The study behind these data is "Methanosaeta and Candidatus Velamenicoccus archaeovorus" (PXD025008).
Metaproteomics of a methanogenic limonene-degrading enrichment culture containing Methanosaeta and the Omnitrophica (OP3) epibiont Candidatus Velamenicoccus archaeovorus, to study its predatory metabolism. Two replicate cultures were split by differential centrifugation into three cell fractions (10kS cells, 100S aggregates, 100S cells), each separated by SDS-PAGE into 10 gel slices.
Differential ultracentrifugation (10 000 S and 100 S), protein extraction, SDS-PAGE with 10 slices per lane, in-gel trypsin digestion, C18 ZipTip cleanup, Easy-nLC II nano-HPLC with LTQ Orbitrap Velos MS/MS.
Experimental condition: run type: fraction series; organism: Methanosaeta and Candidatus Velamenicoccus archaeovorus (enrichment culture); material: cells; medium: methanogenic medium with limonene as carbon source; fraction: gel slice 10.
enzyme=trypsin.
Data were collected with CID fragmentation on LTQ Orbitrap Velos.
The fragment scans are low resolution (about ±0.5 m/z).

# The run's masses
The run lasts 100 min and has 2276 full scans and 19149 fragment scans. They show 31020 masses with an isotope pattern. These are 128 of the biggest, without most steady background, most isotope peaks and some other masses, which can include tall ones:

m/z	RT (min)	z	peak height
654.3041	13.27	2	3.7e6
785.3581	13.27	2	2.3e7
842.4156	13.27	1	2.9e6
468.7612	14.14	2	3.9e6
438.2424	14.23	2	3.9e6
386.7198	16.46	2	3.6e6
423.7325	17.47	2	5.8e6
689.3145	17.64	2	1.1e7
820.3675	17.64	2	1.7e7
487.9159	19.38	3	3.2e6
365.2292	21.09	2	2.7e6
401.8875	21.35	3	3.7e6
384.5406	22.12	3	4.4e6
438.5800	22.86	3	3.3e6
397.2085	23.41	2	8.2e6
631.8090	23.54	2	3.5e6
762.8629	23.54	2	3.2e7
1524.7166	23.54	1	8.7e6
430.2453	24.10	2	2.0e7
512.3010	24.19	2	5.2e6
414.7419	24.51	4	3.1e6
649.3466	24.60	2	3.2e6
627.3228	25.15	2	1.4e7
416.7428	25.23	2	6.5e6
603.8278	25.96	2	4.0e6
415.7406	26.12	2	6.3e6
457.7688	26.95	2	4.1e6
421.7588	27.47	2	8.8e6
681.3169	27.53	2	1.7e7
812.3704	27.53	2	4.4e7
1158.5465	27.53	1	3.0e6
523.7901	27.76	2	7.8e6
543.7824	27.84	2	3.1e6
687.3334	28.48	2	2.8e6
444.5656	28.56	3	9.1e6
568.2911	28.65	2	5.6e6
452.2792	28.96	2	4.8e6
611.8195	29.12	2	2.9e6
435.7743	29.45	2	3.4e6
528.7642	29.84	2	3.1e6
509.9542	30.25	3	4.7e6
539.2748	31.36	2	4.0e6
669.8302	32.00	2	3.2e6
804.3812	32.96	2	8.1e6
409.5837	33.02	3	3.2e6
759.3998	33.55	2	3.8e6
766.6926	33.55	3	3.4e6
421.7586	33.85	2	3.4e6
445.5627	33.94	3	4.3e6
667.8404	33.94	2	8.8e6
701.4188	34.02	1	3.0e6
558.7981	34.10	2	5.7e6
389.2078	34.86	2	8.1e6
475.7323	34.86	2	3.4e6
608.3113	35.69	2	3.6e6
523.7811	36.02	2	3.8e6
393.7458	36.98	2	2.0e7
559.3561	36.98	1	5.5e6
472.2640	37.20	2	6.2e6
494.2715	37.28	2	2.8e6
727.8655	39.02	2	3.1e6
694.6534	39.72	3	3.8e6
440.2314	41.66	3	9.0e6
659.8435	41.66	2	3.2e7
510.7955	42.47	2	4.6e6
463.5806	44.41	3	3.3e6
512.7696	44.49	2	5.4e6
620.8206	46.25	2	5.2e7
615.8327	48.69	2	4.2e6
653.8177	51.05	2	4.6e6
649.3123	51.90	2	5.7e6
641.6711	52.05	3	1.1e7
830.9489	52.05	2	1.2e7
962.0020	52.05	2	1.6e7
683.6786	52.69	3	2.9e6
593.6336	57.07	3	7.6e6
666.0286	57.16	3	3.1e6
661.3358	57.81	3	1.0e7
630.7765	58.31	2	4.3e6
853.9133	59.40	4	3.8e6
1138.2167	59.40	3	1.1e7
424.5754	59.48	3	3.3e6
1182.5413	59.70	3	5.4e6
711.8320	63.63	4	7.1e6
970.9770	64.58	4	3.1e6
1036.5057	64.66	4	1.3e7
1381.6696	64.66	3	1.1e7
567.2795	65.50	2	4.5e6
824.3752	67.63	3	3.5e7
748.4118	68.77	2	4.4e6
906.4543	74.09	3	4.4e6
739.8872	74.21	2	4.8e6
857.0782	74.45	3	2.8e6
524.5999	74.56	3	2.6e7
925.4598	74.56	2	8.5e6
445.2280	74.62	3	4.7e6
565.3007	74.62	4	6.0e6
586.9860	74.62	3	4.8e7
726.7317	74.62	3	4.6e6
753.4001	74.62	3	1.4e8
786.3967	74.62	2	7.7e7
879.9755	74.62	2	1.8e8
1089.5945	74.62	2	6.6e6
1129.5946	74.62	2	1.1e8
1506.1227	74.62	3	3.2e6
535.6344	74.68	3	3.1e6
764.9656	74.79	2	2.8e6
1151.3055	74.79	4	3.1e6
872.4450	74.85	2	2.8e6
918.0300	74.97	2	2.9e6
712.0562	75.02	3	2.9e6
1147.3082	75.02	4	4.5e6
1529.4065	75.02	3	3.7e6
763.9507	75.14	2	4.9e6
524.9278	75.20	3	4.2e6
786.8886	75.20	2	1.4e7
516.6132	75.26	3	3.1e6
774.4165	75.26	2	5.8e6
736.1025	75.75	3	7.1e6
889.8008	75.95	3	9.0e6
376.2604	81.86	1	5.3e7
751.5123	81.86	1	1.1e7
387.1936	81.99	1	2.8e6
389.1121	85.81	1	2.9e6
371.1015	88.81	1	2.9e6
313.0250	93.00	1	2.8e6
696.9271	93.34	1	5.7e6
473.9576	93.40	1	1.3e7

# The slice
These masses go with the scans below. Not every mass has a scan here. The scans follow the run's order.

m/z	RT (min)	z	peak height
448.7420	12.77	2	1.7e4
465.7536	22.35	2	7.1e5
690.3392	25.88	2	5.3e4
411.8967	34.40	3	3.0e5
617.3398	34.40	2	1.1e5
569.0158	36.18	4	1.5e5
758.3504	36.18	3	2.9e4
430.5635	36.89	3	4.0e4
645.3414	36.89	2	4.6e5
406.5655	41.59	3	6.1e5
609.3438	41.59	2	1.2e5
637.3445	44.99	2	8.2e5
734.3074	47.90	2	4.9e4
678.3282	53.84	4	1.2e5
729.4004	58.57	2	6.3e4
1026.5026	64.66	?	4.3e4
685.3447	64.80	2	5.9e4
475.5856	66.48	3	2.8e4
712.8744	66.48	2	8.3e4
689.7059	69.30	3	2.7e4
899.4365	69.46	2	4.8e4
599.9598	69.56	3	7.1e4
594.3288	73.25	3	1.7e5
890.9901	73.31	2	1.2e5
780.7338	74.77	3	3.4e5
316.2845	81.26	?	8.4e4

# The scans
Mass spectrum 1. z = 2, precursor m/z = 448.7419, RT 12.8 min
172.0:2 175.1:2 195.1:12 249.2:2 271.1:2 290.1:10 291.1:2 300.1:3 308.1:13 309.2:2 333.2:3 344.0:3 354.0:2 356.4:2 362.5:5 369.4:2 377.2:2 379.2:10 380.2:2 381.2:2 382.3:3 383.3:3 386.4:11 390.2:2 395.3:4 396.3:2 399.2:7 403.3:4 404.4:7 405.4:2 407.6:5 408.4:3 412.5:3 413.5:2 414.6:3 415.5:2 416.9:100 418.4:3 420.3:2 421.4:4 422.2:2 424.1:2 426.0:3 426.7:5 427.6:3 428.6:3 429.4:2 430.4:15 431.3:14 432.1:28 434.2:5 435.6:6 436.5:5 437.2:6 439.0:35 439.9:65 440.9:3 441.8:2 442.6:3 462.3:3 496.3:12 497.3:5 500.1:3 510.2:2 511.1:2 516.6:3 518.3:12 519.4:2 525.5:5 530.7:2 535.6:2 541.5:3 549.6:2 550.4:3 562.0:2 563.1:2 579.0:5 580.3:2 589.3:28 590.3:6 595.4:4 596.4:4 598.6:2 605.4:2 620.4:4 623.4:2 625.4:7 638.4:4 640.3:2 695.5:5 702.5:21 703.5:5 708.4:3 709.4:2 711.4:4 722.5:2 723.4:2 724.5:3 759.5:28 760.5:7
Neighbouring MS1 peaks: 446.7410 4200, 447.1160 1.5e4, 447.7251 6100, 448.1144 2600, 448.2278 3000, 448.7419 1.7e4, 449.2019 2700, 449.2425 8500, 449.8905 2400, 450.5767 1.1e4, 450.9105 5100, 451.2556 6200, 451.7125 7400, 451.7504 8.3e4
Interpretation: HGIAPM(ox)VR [very high, 99%]
Fragment matches: 175.1 y1, 518.3 y4, 589.3 y5, 702.5 y6, 759.5 y7, 195.1 b2, 308.1 b3, 379.2 b4, 623.4 b6, 290.1 b3-18, 439.9 parent-18^2+, 380.2 b4 13C, 519.4 y4 13C, 590.3 y5 13C, 703.5 y6 13C, 760.5 y7 13C

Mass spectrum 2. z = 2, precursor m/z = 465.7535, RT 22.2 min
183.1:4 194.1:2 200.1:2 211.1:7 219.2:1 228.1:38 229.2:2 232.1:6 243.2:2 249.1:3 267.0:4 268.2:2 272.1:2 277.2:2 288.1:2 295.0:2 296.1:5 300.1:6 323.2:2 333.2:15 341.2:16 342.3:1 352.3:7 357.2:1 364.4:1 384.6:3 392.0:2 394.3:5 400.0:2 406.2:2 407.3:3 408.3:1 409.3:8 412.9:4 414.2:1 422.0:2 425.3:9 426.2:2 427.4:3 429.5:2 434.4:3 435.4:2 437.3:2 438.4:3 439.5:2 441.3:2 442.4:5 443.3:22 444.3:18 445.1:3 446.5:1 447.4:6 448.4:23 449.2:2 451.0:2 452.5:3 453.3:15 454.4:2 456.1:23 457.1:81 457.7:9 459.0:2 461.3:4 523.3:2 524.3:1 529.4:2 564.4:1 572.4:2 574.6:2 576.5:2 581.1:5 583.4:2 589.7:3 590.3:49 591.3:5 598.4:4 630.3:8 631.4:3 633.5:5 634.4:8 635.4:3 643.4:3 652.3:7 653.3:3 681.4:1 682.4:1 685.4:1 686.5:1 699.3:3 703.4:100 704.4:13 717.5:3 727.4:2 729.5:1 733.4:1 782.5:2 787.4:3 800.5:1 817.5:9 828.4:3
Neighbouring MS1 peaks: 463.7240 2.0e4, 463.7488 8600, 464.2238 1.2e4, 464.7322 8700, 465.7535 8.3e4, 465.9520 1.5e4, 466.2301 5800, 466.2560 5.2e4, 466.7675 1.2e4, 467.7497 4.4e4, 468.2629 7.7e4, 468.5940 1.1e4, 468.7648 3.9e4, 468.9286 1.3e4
Interpretation: LNLEQTGR [high, 95%]
Fragment matches: 232.1 y2, 333.2 y3, 461.3 y4, 590.3 y5, 703.4 y6, 817.5 y7, 409.3 y7^2+, 228.1 b2, 341.2 b3, 598.4 b5, 699.3 b6, 443.3 y4-18, 211.1 b2-17, 453.3 b4-17, 200.1 a2, 457.1 parent-18^2+, 454.4 b4-17 13C, 591.3 y5 13C, 704.4 y6 13C

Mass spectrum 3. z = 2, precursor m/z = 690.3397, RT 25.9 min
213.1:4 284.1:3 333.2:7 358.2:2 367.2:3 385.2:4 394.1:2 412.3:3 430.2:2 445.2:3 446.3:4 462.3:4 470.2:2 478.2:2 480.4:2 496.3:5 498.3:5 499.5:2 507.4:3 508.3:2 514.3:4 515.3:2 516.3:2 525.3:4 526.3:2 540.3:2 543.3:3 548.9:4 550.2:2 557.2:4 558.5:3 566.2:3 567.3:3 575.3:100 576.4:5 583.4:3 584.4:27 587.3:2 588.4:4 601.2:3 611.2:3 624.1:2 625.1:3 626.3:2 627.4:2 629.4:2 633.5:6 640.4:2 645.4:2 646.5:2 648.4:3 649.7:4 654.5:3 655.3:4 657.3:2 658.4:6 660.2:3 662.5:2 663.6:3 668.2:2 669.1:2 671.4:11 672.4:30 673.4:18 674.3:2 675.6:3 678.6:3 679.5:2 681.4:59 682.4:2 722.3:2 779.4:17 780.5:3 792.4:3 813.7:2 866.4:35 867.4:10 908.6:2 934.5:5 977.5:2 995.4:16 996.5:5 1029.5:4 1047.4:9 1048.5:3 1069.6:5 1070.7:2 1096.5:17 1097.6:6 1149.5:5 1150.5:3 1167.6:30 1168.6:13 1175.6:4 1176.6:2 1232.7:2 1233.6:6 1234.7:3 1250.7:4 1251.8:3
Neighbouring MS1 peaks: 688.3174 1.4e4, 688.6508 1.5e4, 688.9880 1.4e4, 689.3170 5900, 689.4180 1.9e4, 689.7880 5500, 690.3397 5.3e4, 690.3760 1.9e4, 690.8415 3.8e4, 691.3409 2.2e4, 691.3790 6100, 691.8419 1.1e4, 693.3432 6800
Interpretation: LVATESGM(ox)ELGEK [very high, 99%]
Fragment matches: 333.2 y3, 446.3 y4, 575.3 y5, 779.4 y7, 866.4 y8, 995.4 y9, 498.3 y9^2+, 1096.5 y10, 1167.6 y11, 213.1 b2, 514.3 b5, 601.2 b6, 658.4 b7, 934.5 b9, 1047.4 b10, 1233.6 b12, 1149.5 y11-18, 367.2 b4-18, 496.3 b5-18, 583.4 b6-18, 1029.5 b10-18, 584.4 y11^2+ or b6-17, 681.4 parent-18^2+, 515.3 b5 13C, 576.4 y5 13C, 780.5 y7 13C, 867.4 y8 13C, 996.5 y9 13C, 1048.5 b10 13C, 1097.6 y10 13C, 1168.6 y11 13C, 1234.7 b12 13C

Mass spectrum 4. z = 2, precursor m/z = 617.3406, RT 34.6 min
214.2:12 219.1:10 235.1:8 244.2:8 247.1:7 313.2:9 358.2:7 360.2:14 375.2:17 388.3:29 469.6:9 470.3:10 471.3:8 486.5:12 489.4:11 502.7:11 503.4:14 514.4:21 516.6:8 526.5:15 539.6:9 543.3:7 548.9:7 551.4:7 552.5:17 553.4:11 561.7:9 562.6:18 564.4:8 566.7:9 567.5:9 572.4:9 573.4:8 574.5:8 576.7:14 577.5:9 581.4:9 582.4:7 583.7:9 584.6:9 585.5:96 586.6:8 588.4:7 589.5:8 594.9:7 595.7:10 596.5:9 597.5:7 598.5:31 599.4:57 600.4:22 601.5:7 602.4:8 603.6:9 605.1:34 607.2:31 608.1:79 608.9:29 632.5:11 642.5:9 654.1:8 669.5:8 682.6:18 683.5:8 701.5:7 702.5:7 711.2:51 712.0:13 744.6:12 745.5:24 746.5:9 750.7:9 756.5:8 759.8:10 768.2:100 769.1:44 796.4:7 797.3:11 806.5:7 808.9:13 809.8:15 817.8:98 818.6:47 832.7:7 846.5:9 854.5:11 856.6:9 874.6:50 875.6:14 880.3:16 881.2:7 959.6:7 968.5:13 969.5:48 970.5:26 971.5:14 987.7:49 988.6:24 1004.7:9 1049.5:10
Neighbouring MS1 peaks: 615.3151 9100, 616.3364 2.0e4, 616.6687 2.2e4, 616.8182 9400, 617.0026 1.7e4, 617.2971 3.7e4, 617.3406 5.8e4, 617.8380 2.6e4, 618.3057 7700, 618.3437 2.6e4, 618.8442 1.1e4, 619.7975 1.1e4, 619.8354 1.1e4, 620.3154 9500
Interpretation: M(ox)VLEIEDIKK [very high, 99%]
Fragment matches: 388.3 y3, 503.4 y4, 632.5 y5, 745.5 y6, 874.6 y7, 987.7 y8, 247.1 b2, 360.2 b3, 489.4 b4, 602.4 b5, 846.5 b7, 959.6 b8, 219.1 a2, 608.1 parent-18^2+, 746.5 y6 13C, 875.6 y7 13C, 988.6 y8 13C

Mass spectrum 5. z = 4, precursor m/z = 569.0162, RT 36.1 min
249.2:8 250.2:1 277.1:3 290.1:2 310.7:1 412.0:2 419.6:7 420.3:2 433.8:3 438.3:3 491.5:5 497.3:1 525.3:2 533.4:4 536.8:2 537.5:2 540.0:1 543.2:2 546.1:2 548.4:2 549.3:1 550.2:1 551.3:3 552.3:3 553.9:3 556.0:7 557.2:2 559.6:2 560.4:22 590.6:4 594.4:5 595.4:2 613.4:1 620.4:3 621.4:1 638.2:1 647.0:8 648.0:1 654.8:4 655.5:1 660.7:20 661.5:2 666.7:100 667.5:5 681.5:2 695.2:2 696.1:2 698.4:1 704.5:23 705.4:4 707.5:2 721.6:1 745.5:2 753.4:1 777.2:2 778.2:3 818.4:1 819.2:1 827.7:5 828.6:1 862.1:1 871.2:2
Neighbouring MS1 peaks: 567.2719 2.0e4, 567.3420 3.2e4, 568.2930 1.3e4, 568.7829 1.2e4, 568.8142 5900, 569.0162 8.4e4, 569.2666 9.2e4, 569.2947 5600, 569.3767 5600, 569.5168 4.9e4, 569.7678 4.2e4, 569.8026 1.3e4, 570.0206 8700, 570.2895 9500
Interpretation: YIGRNDFDLTKGDGTSNEDR [very high, 99%]
Fragment matches: 533.4 y4, 620.4 y5, 590.6 y11^2+, 647.0 y12^2+, 666.7 y18^3+, 277.1 b2, 433.8 b7^2+, 491.5 b8^2+, 827.7 b15^2+, 871.2 b16^2+, 249.2 a2, 660.7 y18-18^3+ or y18-17^3+, 621.4 y5 13C

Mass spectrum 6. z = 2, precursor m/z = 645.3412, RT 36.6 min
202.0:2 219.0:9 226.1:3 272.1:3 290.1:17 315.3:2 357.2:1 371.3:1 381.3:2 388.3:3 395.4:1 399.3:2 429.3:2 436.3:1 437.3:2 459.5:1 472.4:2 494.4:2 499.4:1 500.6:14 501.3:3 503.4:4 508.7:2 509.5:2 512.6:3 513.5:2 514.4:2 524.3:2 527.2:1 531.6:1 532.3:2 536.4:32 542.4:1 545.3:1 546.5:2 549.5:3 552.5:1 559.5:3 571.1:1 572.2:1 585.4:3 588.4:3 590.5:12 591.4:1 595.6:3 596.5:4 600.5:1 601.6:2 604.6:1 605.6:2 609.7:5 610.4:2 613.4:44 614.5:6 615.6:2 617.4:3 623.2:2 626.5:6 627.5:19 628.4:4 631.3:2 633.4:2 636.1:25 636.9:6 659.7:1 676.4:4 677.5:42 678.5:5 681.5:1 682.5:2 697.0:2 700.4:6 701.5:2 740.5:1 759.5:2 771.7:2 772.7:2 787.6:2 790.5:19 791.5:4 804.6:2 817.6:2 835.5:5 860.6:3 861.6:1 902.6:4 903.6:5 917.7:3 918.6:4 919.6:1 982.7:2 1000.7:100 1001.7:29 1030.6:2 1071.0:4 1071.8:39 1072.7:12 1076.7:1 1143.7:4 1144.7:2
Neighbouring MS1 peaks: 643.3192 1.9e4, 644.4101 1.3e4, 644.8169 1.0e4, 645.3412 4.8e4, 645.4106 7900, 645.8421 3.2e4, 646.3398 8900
Interpretation: AM(ox)APLLSSDQLK [very high, 99%]
Fragment matches: 388.3 y3, 503.4 y4, 590.5 y5, 677.5 y6, 790.5 y7, 903.6 y8, 1000.7 y9, 1071.8 y10, 536.4 y10^2+, 219.0 b2, 290.1 b3, 613.4 b6, 700.4 b7, 787.6 b8, 902.6 b9, 1030.6 b10, 1143.7 b11, 272.1 b3-18, 682.5 b7-18, 585.4 a6, 591.4 y5 13C, 614.5 b6 13C, 678.5 y6 13C, 701.5 b7 13C, 791.5 y7 13C, 1001.7 y9 13C, 1072.7 y10 13C, 1144.7 b11 13C

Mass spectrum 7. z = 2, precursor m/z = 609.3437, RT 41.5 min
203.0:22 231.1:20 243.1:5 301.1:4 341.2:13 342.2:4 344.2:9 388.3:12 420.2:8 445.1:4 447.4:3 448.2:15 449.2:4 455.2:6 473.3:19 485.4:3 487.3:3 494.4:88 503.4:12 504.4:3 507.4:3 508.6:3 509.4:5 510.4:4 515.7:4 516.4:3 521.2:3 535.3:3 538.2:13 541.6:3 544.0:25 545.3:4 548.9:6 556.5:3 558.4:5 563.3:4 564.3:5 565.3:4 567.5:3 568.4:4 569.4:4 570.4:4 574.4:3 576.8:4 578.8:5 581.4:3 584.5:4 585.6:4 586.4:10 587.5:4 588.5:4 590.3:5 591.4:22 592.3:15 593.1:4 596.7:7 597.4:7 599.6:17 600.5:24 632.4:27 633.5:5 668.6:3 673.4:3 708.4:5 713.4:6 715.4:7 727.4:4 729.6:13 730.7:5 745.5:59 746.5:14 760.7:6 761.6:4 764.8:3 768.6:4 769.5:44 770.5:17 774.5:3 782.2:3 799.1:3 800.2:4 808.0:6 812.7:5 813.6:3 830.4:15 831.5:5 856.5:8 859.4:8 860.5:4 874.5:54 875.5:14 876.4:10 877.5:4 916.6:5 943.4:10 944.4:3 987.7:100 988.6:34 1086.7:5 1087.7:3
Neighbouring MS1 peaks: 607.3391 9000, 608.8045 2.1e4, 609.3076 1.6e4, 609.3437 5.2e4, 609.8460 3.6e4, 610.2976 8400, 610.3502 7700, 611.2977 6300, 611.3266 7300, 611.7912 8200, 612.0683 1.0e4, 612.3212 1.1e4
Against scan 4, the neutral mass is about 15.99 Da lighter. Shared peaks include that scan's y3, y4, y5, y6, y7 and y8. Shifted by that mass: scan 4's b2 to 231.1, b3 to 344.2, b4 to 473.3, b5 to 586.4, b7 to 830.4.
Interpretation: MVLEIEDIKK [very high, 99%]
Fragment matches: 388.3 y3, 503.4 y4, 632.4 y5, 745.5 y6, 874.5 y7, 987.7 y8, 494.4 y8^2+, 1086.7 y9, 544.0 y9^2+, 231.1 b2, 344.2 b3, 473.3 b4, 586.4 b5, 715.4 b6, 830.4 b7, 943.4 b8, 856.5 y7-18, 455.2 b4-18, 568.4 b5-18, 203.0 a2, 600.5 parent-18^2+, 504.4 y4 13C, 587.5 b5 13C, 633.5 y5 13C, 746.5 y6 13C, 831.5 b7 13C, 875.5 y7 13C, 944.4 b8 13C, 988.6 y8 13C, 1087.7 y9 13C

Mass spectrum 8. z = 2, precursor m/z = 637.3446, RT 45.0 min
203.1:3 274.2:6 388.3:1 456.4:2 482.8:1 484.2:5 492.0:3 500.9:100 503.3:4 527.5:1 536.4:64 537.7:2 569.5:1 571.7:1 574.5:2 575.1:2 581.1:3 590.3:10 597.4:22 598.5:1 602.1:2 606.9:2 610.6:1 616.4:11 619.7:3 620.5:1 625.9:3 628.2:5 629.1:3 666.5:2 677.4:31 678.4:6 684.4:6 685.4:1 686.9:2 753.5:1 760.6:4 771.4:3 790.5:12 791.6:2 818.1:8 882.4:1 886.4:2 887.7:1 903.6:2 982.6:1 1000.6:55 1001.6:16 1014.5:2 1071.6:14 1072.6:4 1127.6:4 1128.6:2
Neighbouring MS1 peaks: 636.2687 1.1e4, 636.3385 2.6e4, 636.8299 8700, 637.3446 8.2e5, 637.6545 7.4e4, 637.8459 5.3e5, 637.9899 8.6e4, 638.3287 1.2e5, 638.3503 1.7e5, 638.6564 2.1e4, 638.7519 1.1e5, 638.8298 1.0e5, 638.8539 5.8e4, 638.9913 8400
Relative to scan 6, this peptide measures about 15.99 Da lighter. The peaks in common include scan 6's y4, y5, y6, y7, y8, y9, y10 and y10^2+. Moved by the same mass: that scan's b2 to 203.1, b3 to 274.2, b6 to 597.4, b7 to 684.4, b8 to 771.4.
Interpretation: AMAPLLSSDQLK [very high, 99%]
Fragment matches: 388.3 y3, 503.3 y4, 590.3 y5, 677.4 y6, 790.5 y7, 903.6 y8, 1000.6 y9, 500.9 y9^2+, 1071.6 y10, 536.4 y10^2+, 203.1 b2, 274.2 b3, 484.2 b5, 597.4 b6, 684.4 b7, 771.4 b8, 1014.5 b10, 1127.6 b11, 492.0 y9-18^2+, 666.5 b7-18, 598.5 b6 13C, 678.4 y6 13C, 685.4 b7 13C, 791.6 y7 13C, 1001.6 y9 13C, 1072.6 y10 13C, 1128.6 b11 13C

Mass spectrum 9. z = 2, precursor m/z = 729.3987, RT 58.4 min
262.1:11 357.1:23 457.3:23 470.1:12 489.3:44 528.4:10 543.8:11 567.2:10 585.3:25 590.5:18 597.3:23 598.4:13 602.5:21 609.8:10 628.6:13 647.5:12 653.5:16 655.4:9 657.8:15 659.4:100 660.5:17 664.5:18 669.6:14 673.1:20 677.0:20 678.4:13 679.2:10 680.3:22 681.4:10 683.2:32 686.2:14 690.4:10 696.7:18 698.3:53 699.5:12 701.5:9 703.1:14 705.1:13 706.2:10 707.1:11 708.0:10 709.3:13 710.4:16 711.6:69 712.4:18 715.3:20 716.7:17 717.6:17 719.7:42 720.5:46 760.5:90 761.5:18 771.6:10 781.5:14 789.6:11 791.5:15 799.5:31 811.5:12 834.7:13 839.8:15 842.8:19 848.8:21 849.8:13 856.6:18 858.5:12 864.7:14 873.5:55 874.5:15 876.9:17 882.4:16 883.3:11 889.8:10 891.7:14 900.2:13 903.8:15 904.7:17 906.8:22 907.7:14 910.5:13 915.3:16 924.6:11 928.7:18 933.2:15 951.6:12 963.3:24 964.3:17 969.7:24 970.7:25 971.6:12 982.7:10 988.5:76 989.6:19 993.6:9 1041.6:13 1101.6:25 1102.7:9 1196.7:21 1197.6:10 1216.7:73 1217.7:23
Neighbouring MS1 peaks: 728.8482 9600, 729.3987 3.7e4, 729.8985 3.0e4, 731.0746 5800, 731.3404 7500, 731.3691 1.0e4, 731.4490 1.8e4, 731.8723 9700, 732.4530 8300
Interpretation: LQDLDLTGLNISR [very high, 99%]
Fragment matches: 262.1 y2, 489.3 y4, 602.5 y5, 659.4 y6, 760.5 y7, 873.5 y8, 988.5 y9, 1101.6 y10, 1216.7 y11, 357.1 b3, 470.1 b4, 585.3 b5, 698.3 b6, 799.5 b7, 969.7 b9, 1196.7 b11, 567.2 b5-18, 680.3 b6-18, 781.5 b7-18, 951.6 b9-18, 856.6 b8 or y8-17, 720.5 parent-18^2+, 660.5 y6 13C, 699.5 b6 13C, 761.5 y7 13C, 874.5 y8 13C, 989.6 y9 13C, 1102.7 y10 13C, 1197.6 b11 13C, 1217.7 y11 13C

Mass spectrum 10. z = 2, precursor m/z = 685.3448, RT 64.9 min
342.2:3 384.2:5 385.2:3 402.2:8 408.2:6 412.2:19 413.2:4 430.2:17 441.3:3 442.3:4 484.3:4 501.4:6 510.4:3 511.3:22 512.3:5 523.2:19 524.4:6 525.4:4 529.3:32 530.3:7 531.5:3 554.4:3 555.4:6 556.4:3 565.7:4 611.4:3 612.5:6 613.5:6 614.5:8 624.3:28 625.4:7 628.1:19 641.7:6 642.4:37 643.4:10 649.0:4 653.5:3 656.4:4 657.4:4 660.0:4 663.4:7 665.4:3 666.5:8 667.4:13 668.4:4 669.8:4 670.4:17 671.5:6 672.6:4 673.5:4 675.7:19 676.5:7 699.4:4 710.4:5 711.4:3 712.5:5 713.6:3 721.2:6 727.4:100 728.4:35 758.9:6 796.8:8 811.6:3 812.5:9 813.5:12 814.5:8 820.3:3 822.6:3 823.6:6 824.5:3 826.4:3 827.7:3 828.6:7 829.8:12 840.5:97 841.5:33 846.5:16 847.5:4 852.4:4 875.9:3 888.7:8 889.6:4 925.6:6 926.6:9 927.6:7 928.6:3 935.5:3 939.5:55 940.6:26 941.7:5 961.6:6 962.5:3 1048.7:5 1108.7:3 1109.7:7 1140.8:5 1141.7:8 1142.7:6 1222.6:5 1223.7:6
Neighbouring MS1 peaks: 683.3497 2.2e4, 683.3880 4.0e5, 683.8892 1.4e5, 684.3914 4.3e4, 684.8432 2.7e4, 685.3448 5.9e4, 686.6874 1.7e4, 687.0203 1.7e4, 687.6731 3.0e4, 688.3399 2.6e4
Interpretation: SGDGLVLGFDFNK as its M+1 isotope [very high, 99%]
Fragment matches: 408.2 y3, 523.2 y4, 670.4 y5, 727.4 y6, 840.5 y7, 939.5 y8, 1109.7 y10, 430.2 b5, 529.3 b6, 642.4 b7, 699.4 b8, 846.5 b9, 961.6 b10, 1108.7 b11, 1222.6 b12, 412.2 b5-18, 511.3 b6-18, 624.3 b7-18, 828.6 b9-18, 402.2 a5, 675.7 parent-18^2+, 512.3 b6-18 13C, 524.4 y4 13C, 530.3 b6 13C, 625.4 b7-18 13C, 643.4 b7 13C, 671.5 y5 13C, 728.4 y6 13C, 841.5 y7 13C, 847.5 b9 13C, 940.6 y8 13C, 962.5 b10 13C

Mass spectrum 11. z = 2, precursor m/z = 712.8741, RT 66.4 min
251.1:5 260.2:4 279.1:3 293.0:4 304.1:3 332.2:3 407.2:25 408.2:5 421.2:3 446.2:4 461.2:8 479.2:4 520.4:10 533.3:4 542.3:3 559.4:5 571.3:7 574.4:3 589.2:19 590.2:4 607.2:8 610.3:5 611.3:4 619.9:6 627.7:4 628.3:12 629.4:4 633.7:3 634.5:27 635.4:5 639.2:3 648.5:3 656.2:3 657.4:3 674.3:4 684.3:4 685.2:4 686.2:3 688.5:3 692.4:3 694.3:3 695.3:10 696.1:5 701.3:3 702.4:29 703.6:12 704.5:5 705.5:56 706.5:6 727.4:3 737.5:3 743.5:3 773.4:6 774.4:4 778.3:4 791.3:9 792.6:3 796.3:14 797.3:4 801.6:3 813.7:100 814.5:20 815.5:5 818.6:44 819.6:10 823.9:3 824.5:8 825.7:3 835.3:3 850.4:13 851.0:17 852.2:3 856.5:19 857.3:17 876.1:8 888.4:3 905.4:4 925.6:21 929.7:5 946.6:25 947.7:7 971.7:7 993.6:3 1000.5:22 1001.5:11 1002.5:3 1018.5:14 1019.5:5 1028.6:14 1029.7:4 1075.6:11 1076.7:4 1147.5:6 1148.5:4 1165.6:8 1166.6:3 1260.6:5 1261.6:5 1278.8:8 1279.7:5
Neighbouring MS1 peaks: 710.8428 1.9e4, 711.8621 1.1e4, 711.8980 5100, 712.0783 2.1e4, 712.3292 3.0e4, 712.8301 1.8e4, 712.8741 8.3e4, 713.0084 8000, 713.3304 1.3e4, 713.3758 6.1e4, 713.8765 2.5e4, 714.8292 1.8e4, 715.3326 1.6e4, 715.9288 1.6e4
Interpretation: EGYEQIANIFIK [very high, 99%]
Fragment matches: 260.2 y2, 407.2 y3, 520.4 y4, 634.5 y5, 705.5 y6, 818.6 y7, 946.6 y8, 1075.6 y9, 479.2 b4, 607.2 b5, 791.3 b7, 905.4 b8, 1018.5 b9, 1165.6 b10, 688.5 y6-17, 801.6 y7-17, 332.2 b3-18, 461.2 b4-18, 589.2 b5-18, 702.4 b6-18, 773.4 b7-18, 888.4 b8-17, 1000.5 b9-18, 1147.5 b10-18, 1260.6 b11-18, 1261.6 b11-17, 692.4 a6, 408.2 y3 13C, 635.4 y5 13C, 703.6 b6-18 13C, 706.5 y6 13C, 819.6 y7 13C, 947.7 y8 13C, 1019.5 b9 13C, 1076.7 y9 13C, 1166.6 b10 13C

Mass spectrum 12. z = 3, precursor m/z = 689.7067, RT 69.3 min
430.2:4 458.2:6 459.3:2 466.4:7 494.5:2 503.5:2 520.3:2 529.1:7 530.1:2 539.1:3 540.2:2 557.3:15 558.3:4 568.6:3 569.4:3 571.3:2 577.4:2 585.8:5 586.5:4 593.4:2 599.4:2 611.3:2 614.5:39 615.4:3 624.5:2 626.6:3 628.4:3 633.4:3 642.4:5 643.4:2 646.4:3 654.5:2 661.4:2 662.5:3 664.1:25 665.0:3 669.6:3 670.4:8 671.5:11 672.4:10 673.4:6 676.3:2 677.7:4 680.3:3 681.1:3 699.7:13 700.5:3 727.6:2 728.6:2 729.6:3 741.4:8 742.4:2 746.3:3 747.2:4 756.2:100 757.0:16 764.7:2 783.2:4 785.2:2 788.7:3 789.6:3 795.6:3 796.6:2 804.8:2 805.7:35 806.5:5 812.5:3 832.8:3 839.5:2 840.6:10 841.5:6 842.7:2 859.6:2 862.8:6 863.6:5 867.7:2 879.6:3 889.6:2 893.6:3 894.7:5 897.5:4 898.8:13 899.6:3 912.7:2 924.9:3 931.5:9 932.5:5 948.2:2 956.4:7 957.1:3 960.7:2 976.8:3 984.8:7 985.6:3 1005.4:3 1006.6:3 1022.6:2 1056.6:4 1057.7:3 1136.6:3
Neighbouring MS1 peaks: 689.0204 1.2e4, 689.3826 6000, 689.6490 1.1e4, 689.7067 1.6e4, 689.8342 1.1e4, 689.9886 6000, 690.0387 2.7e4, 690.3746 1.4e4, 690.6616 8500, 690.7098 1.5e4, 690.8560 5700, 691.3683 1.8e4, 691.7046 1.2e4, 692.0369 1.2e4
Interpretation: AAEAILTARGGMTSHAALVAR [low, 40%]; or other [low, 60%]
Fragment matches: 458.2 y4, 1056.6 y10, 557.3 y11^2+, 664.1 y13^2+, 699.7 y14^2+, 898.8 y18^2+, 569.4 b6, 670.4 b7, 741.4 b8, 897.5 b9, 805.7 b17^2+, 459.3 y4 13C, 742.4 b8 13C, 1057.7 y10 13C

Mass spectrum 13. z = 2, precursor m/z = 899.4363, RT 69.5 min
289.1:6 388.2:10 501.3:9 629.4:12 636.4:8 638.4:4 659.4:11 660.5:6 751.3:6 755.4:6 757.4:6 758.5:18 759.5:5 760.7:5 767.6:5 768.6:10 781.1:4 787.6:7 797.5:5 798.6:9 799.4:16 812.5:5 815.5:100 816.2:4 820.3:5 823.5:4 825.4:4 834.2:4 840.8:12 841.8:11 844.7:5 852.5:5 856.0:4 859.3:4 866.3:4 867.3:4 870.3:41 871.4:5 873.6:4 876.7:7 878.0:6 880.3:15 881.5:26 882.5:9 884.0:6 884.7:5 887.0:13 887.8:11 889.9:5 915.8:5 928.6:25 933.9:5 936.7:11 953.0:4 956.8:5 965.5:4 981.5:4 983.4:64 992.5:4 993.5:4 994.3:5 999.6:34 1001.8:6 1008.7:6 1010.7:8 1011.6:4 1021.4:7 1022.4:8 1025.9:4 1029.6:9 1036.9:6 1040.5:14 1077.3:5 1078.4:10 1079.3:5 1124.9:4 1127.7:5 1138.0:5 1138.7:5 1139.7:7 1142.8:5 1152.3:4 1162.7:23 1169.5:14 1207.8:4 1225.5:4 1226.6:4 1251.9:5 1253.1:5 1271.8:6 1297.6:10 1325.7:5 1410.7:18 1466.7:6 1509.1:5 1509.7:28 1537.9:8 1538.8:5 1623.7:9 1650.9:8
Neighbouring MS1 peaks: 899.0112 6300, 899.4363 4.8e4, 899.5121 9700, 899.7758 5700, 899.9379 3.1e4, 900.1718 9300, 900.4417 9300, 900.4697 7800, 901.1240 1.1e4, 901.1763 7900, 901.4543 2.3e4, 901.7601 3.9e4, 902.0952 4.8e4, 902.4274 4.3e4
Interpretation: DIDEYYAIGEQIVNR [very high, 99%]
Fragment matches: 289.1 y2, 388.2 y3, 501.3 y4, 629.4 y5, 758.5 y6, 815.5 y7, 928.6 y8, 999.6 y9, 1162.7 y10, 1325.7 y11, 636.4 b5, 799.4 b6, 870.3 b7, 983.4 b8, 1040.5 b9, 1169.5 b10, 1297.6 b11, 1410.7 b12, 1509.7 b13, 1623.7 b14, 797.5 y7-18, 981.5 y9-18, 965.5 b8-18, 1022.4 b9-18, 759.5 y6 13C, 871.4 b7 13C

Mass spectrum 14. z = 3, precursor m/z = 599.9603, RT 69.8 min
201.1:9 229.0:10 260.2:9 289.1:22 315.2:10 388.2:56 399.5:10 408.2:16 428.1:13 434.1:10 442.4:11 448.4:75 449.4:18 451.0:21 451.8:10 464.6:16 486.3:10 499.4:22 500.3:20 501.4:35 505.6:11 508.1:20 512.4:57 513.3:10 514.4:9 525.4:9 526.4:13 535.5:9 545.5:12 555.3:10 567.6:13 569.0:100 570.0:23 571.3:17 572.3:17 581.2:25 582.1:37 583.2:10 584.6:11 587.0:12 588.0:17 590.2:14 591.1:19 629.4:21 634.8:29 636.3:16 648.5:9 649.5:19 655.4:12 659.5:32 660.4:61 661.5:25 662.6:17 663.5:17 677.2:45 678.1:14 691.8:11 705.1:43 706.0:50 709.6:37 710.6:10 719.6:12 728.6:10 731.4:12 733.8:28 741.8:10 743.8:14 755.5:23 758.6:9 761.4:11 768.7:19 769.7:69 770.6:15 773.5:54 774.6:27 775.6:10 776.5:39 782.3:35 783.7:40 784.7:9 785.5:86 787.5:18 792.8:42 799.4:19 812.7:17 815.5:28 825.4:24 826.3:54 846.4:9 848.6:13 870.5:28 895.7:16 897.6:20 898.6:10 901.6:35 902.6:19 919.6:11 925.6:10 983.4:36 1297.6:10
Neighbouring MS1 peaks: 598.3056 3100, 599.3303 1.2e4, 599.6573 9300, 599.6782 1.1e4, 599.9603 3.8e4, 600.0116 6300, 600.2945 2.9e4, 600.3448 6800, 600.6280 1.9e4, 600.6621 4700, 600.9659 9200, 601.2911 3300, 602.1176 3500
Same neutral mass as scan 13, in a different charge state and at about the same time. Recurring here: that scan's b8, b11, y2, y3, y4, y5, y6 and y7.
Interpretation: DIDEYYAIGEQIVNR [very high, 99%]
Fragment matches: 289.1 y2, 388.2 y3, 501.4 y4, 629.4 y5, 758.6 y6, 815.5 y7, 408.2 y7^2+, 582.1 y10^2+, 785.5 y13^2+, 636.3 b5, 799.4 b6, 983.4 b8, 1297.6 b11, 649.5 b11^2+, 706.0 b12^2+, 755.5 b13^2+, 812.7 b14^2+

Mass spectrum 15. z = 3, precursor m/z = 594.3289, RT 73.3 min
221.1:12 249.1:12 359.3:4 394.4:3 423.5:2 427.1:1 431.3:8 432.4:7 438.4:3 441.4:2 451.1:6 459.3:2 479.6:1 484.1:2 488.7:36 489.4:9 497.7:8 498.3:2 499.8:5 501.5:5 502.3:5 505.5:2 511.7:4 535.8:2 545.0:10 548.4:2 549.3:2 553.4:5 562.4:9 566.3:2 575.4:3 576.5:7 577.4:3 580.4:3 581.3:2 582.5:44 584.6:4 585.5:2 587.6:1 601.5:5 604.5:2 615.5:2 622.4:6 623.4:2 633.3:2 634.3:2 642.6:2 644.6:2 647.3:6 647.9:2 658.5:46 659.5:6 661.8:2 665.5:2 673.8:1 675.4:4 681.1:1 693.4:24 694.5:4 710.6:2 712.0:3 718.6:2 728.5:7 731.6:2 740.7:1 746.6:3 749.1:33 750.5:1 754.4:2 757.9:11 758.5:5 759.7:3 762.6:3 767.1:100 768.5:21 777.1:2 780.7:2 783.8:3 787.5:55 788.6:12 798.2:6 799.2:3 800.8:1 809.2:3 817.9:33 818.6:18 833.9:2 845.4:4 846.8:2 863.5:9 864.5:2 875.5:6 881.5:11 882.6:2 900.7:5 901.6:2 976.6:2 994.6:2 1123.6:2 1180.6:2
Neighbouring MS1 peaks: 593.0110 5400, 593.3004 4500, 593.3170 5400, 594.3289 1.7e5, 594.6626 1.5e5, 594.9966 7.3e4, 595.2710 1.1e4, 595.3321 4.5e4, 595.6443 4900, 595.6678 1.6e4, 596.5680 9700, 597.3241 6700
Interpretation: TFPLYASTIEGIELVK [very high, 99%]
Fragment matches: 359.3 y3, 601.5 y5, 658.5 y6, 787.5 y7, 501.5 y9^2+, 545.0 y10^2+, 580.4 y11^2+, 767.1 y14^2+, 249.1 b2, 459.3 b4, 622.4 b5, 693.4 b6, 881.5 b8, 994.6 b9, 1123.6 b10, 562.4 b10^2+, 712.0 b13^2+, 768.5 b14^2+, 817.9 b15^2+, 757.9 y14-18^2+, 675.4 b6-18, 863.5 b8-18, 488.7 b9-18^2+, 221.1 a2, 623.4 b5 13C, 659.5 y6 13C, 694.5 b6 13C, 788.6 y7 13C, 864.5 b8-18 13C, 882.6 b8 13C

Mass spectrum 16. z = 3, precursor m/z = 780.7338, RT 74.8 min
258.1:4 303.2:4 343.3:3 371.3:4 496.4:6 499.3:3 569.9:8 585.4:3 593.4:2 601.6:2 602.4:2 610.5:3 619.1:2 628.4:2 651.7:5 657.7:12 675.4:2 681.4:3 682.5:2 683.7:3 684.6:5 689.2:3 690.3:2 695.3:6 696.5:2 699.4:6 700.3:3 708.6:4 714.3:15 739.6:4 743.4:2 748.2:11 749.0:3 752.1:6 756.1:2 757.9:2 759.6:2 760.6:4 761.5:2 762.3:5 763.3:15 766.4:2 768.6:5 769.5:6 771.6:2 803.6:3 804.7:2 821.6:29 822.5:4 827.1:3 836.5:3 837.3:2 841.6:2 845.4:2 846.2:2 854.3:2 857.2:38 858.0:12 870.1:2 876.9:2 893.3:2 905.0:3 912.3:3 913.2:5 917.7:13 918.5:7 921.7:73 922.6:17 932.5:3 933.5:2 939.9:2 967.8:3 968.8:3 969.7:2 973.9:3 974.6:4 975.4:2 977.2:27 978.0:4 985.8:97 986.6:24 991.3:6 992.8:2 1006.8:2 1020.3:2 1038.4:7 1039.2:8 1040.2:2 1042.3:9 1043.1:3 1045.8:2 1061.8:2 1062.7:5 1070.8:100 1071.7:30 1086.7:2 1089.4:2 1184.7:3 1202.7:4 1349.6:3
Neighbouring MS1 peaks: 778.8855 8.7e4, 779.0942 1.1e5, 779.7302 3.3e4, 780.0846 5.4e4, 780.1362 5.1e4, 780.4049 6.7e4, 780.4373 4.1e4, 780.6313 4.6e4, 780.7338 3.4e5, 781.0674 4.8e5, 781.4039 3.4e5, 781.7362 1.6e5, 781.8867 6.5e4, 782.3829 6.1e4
Interpretation: SLGLQEAFQEVFPIESFDKR [very high, 99%]
Fragment matches: 303.2 y2, 569.9 y9^2+, 748.2 y12^2+, 821.6 y13^2+, 857.2 y14^2+, 921.7 y15^2+, 985.8 y16^2+, 657.7 y16^3+, 1042.3 y17^2+, 1070.8 y18^2+, 714.3 y18^3+, 258.1 b3, 371.3 b4, 499.3 b5, 628.4 b6, 699.4 b7, 1202.7 b11, 1349.6 b12, 763.3 y6-18, 681.4 b7-18, 700.3 b7 13C

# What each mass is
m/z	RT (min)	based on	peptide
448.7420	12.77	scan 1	HGIAPM(ox)VR
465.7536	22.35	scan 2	LNLEQTGR
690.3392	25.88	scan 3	LVATESGM(ox)ELGEK
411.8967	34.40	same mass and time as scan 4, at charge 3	M(ox)VLEIEDIKK
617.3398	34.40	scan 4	M(ox)VLEIEDIKK
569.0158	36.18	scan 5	YIGRNDFDLTKGDGTSNEDR
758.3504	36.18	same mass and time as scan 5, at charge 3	YIGRNDFDLTKGDGTSNEDR
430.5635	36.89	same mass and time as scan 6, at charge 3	AM(ox)APLLSSDQLK
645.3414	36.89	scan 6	AM(ox)APLLSSDQLK
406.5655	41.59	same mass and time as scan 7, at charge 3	MVLEIEDIKK
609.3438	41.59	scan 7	MVLEIEDIKK
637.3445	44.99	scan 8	AMAPLLSSDQLK
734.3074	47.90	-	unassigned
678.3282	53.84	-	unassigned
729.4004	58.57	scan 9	LQDLDLTGLNISR
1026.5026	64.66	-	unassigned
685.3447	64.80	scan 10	SGDGLVLGFDFNK as its M+1 isotope
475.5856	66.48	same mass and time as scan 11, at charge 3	EGYEQIANIFIK
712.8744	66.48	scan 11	EGYEQIANIFIK
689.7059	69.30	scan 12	AAEAILTARGGMTSHAALVAR (only a guess)
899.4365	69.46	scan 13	DIDEYYAIGEQIVNR
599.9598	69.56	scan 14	DIDEYYAIGEQIVNR
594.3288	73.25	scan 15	TFPLYASTIEGIELVK
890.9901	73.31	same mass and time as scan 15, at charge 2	TFPLYASTIEGIELVK
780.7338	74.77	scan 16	SLGLQEAFQEVFPIESFDKR
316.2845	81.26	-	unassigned